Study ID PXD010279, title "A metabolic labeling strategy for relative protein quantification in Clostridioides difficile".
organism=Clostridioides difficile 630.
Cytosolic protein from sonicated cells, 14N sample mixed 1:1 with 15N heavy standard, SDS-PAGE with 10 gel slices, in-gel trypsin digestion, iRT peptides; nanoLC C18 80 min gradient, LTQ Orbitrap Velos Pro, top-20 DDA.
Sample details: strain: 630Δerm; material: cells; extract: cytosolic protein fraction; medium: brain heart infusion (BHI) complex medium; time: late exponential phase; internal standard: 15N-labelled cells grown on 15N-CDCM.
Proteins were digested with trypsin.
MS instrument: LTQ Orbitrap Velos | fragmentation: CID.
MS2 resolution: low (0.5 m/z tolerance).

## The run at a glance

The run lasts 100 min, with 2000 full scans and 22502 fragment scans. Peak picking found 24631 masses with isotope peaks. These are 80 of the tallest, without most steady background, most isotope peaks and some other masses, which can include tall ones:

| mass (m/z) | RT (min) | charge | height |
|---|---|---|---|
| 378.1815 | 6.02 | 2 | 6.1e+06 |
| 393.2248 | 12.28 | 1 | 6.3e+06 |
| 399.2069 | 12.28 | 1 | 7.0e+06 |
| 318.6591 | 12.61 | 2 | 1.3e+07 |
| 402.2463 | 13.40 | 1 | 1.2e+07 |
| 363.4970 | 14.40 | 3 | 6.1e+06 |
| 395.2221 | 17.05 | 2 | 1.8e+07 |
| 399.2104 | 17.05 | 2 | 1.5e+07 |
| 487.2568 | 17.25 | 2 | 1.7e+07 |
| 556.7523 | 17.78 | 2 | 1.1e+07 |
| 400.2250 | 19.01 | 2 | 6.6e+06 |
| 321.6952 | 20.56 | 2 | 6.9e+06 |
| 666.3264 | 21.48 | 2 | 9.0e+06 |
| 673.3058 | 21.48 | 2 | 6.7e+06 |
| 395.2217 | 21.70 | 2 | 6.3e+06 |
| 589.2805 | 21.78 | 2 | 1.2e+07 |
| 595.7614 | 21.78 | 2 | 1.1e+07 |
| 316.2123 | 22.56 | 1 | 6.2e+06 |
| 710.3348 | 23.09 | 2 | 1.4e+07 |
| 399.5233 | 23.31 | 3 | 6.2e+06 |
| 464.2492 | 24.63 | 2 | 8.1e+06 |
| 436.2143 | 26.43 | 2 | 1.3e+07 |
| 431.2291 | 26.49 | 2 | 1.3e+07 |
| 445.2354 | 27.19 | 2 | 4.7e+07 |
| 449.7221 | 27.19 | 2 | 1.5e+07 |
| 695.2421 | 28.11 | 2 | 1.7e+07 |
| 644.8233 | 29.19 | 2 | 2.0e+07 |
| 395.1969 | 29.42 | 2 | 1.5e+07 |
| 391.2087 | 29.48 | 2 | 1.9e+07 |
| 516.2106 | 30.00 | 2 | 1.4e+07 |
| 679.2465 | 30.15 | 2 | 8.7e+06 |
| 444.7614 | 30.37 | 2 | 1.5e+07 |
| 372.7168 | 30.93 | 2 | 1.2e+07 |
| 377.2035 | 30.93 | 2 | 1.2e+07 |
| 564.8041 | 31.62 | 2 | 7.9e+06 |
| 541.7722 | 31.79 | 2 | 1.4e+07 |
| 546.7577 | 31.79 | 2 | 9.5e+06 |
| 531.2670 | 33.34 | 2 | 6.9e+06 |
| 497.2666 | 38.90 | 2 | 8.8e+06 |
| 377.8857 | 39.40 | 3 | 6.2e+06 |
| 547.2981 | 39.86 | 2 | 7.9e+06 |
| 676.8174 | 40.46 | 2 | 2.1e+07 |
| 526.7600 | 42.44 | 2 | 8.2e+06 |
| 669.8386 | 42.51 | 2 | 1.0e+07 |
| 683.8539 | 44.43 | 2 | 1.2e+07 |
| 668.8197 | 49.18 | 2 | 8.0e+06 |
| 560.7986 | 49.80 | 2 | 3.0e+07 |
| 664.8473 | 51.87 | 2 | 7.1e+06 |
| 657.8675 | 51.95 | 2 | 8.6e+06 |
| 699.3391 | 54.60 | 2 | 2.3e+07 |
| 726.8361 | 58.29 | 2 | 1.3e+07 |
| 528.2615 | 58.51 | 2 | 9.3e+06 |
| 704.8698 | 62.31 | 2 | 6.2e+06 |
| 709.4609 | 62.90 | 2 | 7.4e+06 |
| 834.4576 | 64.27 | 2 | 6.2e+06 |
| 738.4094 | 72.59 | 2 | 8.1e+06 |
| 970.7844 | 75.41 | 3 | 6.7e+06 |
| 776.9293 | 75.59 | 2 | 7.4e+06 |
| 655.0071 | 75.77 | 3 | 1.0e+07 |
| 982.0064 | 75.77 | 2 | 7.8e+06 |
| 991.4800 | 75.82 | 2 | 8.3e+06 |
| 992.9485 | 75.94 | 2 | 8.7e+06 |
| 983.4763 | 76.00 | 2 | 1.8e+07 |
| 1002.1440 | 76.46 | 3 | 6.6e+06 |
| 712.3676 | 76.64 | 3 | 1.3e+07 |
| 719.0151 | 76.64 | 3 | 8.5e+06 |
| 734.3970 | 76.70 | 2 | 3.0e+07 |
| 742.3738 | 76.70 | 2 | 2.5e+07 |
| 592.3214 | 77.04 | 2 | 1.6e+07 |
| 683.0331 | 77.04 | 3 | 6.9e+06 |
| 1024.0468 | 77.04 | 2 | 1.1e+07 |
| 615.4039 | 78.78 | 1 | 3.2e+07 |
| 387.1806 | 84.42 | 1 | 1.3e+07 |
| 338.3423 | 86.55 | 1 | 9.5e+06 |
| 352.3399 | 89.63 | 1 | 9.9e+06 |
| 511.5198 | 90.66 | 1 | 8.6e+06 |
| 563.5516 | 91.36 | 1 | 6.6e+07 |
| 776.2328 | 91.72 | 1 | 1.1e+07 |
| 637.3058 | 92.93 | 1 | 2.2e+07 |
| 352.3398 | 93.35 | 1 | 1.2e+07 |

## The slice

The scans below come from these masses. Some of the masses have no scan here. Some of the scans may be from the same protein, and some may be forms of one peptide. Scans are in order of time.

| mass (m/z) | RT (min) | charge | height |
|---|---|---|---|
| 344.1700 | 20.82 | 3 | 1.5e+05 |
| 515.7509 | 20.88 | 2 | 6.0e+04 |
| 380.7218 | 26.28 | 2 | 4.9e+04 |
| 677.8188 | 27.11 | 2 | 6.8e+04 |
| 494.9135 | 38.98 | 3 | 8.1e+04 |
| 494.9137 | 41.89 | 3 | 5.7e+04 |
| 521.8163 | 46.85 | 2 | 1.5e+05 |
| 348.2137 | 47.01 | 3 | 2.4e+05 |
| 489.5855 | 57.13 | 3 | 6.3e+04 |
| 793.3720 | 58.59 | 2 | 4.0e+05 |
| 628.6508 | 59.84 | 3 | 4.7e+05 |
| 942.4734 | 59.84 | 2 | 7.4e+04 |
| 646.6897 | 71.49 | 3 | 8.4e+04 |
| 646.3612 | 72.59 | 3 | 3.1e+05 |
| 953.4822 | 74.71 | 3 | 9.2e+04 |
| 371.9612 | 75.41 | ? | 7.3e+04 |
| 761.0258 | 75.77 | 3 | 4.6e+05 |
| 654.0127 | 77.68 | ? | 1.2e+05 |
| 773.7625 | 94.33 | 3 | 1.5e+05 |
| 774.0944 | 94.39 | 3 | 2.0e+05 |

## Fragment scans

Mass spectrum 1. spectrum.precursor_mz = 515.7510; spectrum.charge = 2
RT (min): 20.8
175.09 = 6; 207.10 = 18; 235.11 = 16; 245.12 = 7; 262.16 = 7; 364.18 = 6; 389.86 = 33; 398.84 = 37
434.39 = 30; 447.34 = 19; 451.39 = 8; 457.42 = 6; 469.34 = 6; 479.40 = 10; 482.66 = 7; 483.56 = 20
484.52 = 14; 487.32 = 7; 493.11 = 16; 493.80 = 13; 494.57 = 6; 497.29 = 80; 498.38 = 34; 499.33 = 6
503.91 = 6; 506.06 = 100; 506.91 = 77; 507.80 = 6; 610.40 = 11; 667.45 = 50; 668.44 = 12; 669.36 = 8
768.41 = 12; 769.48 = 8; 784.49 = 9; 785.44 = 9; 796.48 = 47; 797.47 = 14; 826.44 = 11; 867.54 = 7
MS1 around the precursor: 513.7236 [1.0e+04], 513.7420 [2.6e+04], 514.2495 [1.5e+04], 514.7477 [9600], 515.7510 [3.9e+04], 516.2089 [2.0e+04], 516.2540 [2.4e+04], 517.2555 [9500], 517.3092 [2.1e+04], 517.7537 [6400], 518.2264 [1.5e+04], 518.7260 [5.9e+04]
Candidate: YAEGYSGKR
Reliability: 99%
Source protein: Serine hydroxymethyltransferase (glyA, Q183G0)
Fragment matches:
y1	175.09
a2	207.10
b2	235.11
b3	364.18
y7-H2O++	389.86
y7++	398.84
y8++	434.39
y4	447.34
y5	610.40
y6	667.45
y6 iso1	668.44
y7	796.48
y7 iso1	797.47
y8	867.54

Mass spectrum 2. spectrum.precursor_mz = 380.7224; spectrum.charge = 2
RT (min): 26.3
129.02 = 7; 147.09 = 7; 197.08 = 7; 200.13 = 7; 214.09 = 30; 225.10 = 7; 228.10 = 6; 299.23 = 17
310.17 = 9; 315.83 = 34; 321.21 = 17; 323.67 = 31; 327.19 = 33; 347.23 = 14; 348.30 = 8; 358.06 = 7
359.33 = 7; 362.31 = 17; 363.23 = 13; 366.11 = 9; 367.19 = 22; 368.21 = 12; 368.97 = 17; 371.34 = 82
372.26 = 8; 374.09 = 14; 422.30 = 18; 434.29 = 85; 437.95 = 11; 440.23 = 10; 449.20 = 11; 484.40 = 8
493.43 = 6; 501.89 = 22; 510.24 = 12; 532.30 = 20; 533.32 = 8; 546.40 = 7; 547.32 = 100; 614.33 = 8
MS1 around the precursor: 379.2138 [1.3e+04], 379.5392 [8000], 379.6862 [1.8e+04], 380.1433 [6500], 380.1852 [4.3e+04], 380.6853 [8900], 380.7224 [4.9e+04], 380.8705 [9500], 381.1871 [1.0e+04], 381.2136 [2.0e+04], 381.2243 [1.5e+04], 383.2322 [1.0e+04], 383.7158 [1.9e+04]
Candidate: GGVILC(pam)K
Reliability: 99%
Source protein: Serine hydroxymethyltransferase (glyA, Q183G0)
Fragment matches:
y1-H2O	129.02
y1	147.09
b3-NH3	197.08
b3	214.09
a4	299.23
y2	321.21
y5++	323.67
b4	327.19
precursor-H2O++	371.34
b5-H2O	422.30
y3	434.29
b5	440.23
y4	547.32
b6	614.33

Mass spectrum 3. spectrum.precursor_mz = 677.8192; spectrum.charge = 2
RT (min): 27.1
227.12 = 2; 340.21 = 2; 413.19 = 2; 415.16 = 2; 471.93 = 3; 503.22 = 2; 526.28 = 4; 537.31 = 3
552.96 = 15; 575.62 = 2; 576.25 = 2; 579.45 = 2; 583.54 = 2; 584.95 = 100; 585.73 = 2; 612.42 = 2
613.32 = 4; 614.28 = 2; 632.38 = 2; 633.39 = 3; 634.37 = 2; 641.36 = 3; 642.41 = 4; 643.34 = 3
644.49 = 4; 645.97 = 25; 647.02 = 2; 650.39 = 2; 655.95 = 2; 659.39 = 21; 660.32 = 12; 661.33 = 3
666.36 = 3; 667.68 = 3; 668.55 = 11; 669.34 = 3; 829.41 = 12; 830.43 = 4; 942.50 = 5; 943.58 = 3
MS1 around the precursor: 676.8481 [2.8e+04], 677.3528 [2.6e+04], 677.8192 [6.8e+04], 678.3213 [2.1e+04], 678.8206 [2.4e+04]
Candidate: ADPEIYESM(ox)KR
Reliability: 99%
Source protein: Serine hydroxymethyltransferase (glyA, Q183G0)
Fragment matches:
b4	413.19
y6++	415.16
y7++	471.93
b5	526.28
y4	537.31
y9++	584.95
y10++	642.41
y5	666.36
precursor-H2O++	668.55
y6	829.41
y6 iso1	830.43
y7	942.50
y7 iso1	943.58

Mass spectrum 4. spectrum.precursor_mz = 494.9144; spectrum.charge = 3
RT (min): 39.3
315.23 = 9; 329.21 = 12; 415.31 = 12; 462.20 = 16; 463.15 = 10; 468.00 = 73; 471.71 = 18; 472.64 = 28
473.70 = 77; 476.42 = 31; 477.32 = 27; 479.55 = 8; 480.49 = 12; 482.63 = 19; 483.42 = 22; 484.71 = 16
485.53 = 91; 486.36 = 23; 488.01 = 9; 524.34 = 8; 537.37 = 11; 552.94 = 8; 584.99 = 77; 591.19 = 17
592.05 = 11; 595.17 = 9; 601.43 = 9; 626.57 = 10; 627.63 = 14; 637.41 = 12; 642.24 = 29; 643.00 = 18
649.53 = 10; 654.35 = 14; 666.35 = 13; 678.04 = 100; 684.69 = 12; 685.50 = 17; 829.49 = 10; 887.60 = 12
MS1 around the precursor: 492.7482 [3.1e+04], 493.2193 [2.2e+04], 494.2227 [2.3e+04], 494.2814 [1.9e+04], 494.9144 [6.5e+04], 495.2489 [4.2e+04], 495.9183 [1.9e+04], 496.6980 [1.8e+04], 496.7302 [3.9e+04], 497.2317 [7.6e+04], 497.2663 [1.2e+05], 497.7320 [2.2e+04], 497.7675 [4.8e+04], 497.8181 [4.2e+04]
Against scan 3, this peptide measures about 128.10 Da heavier. Recurring here: scan 3's y4, y5, y6, y6++, y7++, y9++ and y10++. Shifted by that mass: that scan's b5 to 654.35 (b6 here).
Candidate: KADPEIYESM(ox)KR
Reliability: 99%
Source protein: Serine hydroxymethyltransferase (glyA, Q183G0)
Fragment matches:
b3	315.23
y6++	415.31
y7++	471.71
b8++	473.70
y4	537.37
y9++	584.99
y10++	642.24
b6	654.35
y5	666.35
y11++	678.04
y6	829.49

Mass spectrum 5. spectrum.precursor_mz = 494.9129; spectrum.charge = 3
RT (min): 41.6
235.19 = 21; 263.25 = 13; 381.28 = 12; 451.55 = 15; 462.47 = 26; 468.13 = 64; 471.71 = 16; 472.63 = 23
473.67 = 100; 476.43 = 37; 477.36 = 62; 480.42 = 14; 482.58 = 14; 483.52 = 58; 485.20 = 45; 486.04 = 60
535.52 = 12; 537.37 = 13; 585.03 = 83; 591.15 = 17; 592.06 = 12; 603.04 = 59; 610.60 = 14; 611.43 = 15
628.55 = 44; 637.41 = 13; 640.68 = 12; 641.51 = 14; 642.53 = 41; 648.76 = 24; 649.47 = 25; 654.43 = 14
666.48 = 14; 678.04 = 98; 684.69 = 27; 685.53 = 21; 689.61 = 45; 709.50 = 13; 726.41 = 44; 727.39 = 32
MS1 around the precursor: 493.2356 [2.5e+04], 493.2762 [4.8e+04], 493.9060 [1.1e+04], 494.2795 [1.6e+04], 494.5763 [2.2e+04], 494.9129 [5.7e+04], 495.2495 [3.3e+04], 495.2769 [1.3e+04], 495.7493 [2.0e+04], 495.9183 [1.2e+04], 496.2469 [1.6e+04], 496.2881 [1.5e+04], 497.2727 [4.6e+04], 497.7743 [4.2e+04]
Same precursor as scan 4, but 2 min later. Shared peaks include that scan's b6, b8++, y4, y5, y7++, y9++, y10++ and y11++.
Candidate: KADPEIYESM(ox)KR
Reliability: 99%
Source protein: Serine hydroxymethyltransferase (glyA, Q183G0)
Fragment matches:
y7++	471.71
b8++	473.67
y4	537.37
y9++	585.03
b10++	591.15
y10++	642.53
b6	654.43
y5	666.48
y11++	678.04

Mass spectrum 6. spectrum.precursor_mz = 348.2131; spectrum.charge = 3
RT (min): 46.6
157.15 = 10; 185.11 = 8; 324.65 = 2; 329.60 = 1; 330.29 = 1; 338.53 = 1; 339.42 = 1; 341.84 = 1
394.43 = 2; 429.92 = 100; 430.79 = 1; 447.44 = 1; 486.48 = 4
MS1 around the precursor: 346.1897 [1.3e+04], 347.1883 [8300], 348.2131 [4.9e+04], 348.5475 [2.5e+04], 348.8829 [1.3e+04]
Candidate: ALAEELIKR
Reliability: 99%
Source protein: Serine hydroxymethyltransferase (glyA, Q183G0)
Fragment matches:
a2 or y1-H2O	157.15
b2	185.11
y6++	394.43
y7++	429.92
y8++	486.48

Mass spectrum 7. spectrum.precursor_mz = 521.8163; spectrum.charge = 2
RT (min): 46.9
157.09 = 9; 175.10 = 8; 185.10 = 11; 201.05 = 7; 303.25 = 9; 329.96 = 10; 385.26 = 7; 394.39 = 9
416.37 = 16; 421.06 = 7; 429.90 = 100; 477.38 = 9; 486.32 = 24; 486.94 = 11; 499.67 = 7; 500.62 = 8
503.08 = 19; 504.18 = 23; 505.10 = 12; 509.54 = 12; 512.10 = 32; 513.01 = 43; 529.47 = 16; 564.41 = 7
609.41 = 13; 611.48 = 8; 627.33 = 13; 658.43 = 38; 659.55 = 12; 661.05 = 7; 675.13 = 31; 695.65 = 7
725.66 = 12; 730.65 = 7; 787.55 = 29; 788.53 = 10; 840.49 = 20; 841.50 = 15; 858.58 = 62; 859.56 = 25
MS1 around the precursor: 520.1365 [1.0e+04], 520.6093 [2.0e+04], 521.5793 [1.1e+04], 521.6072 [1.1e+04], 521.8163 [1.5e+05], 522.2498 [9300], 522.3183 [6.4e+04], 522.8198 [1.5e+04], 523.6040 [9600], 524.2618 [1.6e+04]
The same neutral mass as scan 6, at another charge and at about the same time. Shared peaks include scan 6's b2, y6++ and y7++.
Candidate: ALAEELIKR
Reliability: 99%
Source protein: Serine hydroxymethyltransferase (glyA, Q183G0)
Fragment matches:
y1-H2O or a2	157.09
y1	175.10
b2	185.10
y2	303.25
y5++	329.96
b4	385.26
y6++	394.39
y3	416.37
y7-H2O++	421.06
y7++	429.90
y8++ or a5	486.32
precursor-H2O++	513.01
y4	529.47
b6-H2O	609.41
b6	627.33
y5	658.43
y5 iso1	659.55
y6	787.55
y6 iso1	788.53
y7	858.58
y7 iso1	859.56

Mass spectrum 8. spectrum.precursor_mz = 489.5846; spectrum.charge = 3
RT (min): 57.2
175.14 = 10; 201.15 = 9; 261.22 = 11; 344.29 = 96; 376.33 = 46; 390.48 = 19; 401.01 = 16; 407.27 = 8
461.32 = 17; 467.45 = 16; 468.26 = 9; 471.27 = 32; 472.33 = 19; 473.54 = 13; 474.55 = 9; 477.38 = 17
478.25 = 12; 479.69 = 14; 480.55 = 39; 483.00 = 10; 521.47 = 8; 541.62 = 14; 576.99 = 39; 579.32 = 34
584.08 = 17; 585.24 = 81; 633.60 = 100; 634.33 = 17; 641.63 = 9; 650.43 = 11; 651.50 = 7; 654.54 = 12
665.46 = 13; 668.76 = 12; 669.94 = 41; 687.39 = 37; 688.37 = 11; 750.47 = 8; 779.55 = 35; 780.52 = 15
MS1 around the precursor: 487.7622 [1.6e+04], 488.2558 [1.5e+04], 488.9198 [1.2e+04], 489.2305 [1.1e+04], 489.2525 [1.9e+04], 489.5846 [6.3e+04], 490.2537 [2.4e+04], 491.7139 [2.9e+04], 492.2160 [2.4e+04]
Relative to scan 5, this peptide measures about 15.98 Da lighter. Recurring here: scan 5's b6. Shifted by that mass, divided by the ion's charge: that scan's y4 to 521.47, y5 to 650.43, y9++ to 576.99, y10++ to 634.33, y11++ to 669.94.
Candidate: KADPEIYESMKR
Reliability: 90%
Source protein: Serine hydroxymethyltransferase (glyA, Q183G0)
Fragment matches:
y1	175.14
y4++	261.22
y6++	407.27
y4	521.47
y9++	576.99
y10++	634.33
y5	650.43
b6	654.54
y11++	669.94

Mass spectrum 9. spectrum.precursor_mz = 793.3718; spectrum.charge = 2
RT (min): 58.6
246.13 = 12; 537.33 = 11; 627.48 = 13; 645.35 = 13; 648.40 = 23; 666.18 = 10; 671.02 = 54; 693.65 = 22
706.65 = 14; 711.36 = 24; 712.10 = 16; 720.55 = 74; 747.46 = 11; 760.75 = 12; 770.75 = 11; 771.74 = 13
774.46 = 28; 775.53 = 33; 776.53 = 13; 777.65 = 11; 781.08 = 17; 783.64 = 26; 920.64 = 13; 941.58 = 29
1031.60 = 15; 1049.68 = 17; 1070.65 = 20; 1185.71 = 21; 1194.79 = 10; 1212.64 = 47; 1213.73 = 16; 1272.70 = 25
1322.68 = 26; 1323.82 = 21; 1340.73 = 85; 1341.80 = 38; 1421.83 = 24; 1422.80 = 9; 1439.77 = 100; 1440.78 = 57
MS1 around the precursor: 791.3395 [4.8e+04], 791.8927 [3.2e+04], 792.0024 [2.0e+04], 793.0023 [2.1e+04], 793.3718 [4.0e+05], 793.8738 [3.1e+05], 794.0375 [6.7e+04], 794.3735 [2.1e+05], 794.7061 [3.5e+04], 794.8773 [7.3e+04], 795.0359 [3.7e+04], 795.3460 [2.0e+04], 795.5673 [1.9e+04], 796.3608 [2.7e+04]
Candidate: EALSDEFKEYQVQ
Reliability: 99%
Source protein: Serine hydroxymethyltransferase (glyA, Q183G0)
Fragment matches:
y2	246.13
y4	537.33
b6	645.35
y5-H2O	648.40
b11++	671.02
y11++	693.65
b12++	720.55
b7-H2O	774.46
b8	920.64
y7	941.58
b9-H2O	1031.60
b9	1049.68
y8	1070.65
y9	1185.71
b10	1212.64
b10 iso1	1213.73
y10	1272.70
b11-H2O	1322.68
b11-H2O iso1	1323.82
b11	1340.73
b11 iso1	1341.80
b12-H2O	1421.83
b12	1439.77
b12 iso1	1440.78

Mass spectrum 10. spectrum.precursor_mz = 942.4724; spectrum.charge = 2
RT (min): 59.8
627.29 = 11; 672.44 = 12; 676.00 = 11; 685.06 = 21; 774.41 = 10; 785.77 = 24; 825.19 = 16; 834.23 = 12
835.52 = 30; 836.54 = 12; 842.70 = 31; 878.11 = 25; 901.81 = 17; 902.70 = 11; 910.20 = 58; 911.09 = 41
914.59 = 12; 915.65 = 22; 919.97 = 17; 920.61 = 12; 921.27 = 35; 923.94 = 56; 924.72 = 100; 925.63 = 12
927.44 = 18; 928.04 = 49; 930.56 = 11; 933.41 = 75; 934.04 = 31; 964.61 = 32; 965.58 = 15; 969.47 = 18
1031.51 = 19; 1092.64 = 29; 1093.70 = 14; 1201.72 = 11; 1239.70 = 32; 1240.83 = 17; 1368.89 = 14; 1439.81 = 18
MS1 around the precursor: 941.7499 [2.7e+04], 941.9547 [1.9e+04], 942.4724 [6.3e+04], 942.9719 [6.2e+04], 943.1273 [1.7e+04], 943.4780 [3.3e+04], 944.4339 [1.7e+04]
Relative to scan 9, this peptide measures about 298.20 Da heavier. The peaks in common include that scan's b8 and b12. Moved by the same mass, divided by the ion's charge: that scan's y4 to 835.52 (y7 here), y7 to 1239.70 (y10 here), y8 to 1368.89 (y11 here), y11++ to 842.70 (y14++ here).
Candidate: EALSDEFKEYQVQVAK
Reliability: 99%
Source protein: Serine hydroxymethyltransferase (glyA, Q183G0)
Fragment matches:
b6-H2O	627.29
y6	672.44
y11-H2O++	676.00
y11++	685.06
b7-H2O	774.41
y7	835.52
y7 iso1	836.54
y14++	842.70
y15++	878.11
b8	920.61
precursor-H2O++	933.41
y8	964.61
y8 iso1	965.58
b9-H2O	1031.51
y9	1092.64
y9 iso1	1093.70
y10	1239.70
y10 iso1	1240.83
y11	1368.89
b12	1439.81

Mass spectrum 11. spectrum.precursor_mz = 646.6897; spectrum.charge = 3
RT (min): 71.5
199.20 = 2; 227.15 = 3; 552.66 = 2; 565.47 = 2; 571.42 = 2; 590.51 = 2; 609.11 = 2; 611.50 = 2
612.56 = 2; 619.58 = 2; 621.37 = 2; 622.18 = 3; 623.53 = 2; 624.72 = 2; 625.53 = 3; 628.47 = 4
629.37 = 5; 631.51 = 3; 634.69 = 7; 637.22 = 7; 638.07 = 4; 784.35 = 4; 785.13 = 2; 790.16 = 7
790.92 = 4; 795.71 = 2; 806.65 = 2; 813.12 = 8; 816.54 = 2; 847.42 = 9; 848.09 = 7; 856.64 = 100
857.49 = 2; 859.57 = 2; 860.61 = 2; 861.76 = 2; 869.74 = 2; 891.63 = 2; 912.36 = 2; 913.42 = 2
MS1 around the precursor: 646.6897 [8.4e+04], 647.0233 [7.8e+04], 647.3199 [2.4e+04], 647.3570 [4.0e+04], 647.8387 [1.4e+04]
Candidate: LISGGTDN(deam)HLILLDLTNK
Reliability: 70%
Not ruled out: none of these (30%)
Source protein: Serine hydroxymethyltransferase (glyA, Q183G0), if the peptide is right
Fragment matches:
a2	199.20
b2	227.15
y14++	784.35
y15++	813.12
y16-H2O++	847.42
y16++	856.64

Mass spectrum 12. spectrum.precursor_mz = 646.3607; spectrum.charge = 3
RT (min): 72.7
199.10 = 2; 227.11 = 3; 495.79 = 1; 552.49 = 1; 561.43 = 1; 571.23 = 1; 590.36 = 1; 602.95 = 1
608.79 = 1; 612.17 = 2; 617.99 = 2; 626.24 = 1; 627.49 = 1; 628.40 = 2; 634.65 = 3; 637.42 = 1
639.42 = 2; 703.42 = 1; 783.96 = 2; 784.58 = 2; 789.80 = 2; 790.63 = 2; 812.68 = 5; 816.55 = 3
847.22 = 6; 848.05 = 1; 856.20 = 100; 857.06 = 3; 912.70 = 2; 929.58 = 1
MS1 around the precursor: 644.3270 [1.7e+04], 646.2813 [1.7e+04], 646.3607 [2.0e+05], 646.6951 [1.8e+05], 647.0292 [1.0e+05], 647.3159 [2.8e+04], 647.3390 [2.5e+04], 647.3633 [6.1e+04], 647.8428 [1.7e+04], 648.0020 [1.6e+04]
Candidate: LISGGTDNHLILLDLTNK
Reliability: 90%
Source protein: Serine hydroxymethyltransferase (glyA, Q183G0)
Fragment matches:
a2	199.10
b2	227.11
y15++	812.68
y7	816.55
y16-H2O++	847.22
y16++	856.20

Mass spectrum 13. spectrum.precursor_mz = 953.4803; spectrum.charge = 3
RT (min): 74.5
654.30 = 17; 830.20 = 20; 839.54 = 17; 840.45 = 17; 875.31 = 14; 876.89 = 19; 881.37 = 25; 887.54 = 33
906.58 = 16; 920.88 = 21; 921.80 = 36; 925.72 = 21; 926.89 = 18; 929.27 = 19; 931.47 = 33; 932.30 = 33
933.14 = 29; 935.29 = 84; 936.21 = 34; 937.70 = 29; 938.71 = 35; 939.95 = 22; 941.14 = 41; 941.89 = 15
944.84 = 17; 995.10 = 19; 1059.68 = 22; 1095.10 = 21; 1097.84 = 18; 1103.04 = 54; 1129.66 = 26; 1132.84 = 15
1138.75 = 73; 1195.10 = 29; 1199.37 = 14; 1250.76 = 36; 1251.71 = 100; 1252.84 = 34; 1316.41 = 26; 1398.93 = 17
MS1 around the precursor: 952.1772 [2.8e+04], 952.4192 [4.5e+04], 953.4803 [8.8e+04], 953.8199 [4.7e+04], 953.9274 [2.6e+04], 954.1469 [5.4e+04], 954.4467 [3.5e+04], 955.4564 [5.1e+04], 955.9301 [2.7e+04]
Candidate: NIELIASENIVSVPVM(ox)ETM(ox)GSHLTNK
Reliability: 90%
Source protein: Serine hydroxymethyltransferase (glyA, Q183G0)
Fragment matches:
b6	654.30
y16++	881.37
y18++	995.10
y19++	1059.68
y20++	1103.04
y21-H2O++	1129.66
y21++	1138.75
y22++	1195.10
y23++	1251.71
y24++	1316.41

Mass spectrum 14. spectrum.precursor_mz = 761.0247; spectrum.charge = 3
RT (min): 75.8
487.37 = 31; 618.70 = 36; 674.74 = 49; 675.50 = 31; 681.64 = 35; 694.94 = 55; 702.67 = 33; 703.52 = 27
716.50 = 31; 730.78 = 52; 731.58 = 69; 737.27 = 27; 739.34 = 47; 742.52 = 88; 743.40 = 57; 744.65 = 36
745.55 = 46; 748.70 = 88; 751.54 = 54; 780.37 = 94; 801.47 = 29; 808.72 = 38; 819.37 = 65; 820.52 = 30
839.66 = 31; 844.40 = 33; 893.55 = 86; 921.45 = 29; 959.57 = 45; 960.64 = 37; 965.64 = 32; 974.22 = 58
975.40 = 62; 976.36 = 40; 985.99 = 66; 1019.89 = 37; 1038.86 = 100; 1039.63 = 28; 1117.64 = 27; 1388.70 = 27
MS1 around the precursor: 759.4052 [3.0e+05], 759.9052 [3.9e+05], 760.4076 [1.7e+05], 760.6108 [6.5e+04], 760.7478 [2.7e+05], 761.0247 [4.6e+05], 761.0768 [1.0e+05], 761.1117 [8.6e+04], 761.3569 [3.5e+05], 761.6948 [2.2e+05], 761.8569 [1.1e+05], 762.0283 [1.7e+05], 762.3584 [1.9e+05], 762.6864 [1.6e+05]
Candidate: FYEYGIDKDSGLIDFDEVR
Reliability: 90%
Source protein: Serine hydroxymethyltransferase (glyA, Q183G0)
Fragment matches:
b12++	694.94
b13++	751.54
y6	780.37
b14++	808.72
y7	893.55
y16++	921.45
y17++	985.99
b12	1388.70

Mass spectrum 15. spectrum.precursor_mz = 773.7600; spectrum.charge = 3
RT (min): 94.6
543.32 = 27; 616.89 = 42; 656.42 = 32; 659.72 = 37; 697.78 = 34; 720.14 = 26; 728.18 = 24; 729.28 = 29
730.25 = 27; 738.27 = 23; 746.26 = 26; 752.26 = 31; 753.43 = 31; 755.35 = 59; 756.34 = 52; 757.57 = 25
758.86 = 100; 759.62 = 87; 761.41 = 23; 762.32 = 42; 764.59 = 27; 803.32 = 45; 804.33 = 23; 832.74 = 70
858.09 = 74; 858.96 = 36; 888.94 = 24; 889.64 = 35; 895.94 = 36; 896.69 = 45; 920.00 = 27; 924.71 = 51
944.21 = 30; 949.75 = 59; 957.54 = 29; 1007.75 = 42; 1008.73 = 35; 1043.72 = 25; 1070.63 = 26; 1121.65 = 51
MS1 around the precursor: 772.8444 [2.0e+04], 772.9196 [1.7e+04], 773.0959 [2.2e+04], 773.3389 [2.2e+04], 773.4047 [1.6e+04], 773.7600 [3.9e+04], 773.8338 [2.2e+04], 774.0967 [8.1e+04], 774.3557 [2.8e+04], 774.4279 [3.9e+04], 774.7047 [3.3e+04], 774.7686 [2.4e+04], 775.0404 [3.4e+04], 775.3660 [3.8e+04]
Candidate: DIDKAIFPGIQGGPLEHIIASK
Reliability: 90%
Source protein: Serine hydroxymethyltransferase (glyA, Q183G0)
Fragment matches:
b5	543.32
b6	656.42
y19+++	659.72
y15++	758.86
b15++	762.32
b7	803.32
b7 iso1	804.33
y16++	832.74
y17++	888.94
y18++	924.71
b9	957.54
y9	1007.75
b20++	1043.72
b10	1070.63
y11	1121.65

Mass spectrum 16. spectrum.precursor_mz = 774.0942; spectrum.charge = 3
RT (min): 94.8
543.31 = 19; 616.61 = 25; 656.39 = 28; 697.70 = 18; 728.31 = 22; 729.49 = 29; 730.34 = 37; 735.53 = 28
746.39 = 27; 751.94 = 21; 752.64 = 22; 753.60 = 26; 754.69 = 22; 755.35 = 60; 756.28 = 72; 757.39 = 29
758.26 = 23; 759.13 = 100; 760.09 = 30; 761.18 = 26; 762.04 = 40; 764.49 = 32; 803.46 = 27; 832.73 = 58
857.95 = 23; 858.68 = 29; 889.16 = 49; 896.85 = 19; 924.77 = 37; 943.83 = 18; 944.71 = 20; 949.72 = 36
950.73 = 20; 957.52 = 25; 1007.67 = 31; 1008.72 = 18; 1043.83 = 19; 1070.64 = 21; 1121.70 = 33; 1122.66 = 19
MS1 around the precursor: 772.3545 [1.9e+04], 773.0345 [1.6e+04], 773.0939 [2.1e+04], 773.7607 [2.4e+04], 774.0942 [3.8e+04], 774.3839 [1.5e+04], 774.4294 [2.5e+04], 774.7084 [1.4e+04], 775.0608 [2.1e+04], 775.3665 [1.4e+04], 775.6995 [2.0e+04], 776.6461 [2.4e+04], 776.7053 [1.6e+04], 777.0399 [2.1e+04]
Candidate: DIDKAIFPGIQGGPLEHIIASK picked at isotope +1
Reliability: 90%
Source protein: Serine hydroxymethyltransferase (glyA, Q183G0)
Fragment matches:
b5	543.31
b6	656.39
y15++	759.13
b15++	762.04
b7	803.46
y16++	832.73
y17++	889.16
y18++	924.77
b9	957.52
y9	1007.67
y9 iso1	1008.72
b20++	1043.83
b10	1070.64
y11	1121.70
y11 iso1	1122.66

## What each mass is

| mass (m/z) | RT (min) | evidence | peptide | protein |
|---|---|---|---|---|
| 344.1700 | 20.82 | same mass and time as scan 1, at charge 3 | YAEGYSGKR | glyA |
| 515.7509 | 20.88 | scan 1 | YAEGYSGKR | glyA |
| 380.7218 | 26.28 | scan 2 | GGVILC(pam)K | glyA |
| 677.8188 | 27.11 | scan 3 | ADPEIYESM(ox)KR | glyA |
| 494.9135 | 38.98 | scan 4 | KADPEIYESM(ox)KR | glyA |
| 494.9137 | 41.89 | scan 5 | KADPEIYESM(ox)KR | glyA |
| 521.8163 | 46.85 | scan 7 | ALAEELIKR | glyA |
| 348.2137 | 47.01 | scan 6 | ALAEELIKR | glyA |
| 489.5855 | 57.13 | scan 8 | KADPEIYESMKR | glyA |
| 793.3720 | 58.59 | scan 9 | EALSDEFKEYQVQ | glyA |
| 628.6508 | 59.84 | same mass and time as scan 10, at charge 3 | EALSDEFKEYQVQVAK | glyA |
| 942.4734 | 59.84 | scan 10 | EALSDEFKEYQVQVAK | glyA |
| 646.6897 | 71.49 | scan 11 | LISGGTDN(deam)HLILLDLTNK (uncertain) | glyA, if the peptide is right |
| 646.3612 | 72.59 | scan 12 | LISGGTDNHLILLDLTNK | glyA |
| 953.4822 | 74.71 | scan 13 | NIELIASENIVSVPVM(ox)ETM(ox)GSHLTNK | glyA |
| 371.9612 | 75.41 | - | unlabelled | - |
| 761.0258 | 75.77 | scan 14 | FYEYGIDKDSGLIDFDEVR | glyA |
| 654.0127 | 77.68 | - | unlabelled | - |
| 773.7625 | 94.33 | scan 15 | DIDKAIFPGIQGGPLEHIIASK | glyA |
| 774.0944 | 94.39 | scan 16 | DIDKAIFPGIQGGPLEHIIASK picked at isotope +1 | glyA |

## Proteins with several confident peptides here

- Scans 1, 2, 3, 4, 5, 6, 7, 8, 9, 10, 12, 13, 14, 15 and 16: 11 peptides of Serine hydroxymethyltransferase (glyA, Q183G0). These scans cover residues 7-18, 26-60, 139-157, 234-240, 246-267, 273-288, 292-300 and 304-321 of its 414 residues. Scan 11 may belong here too.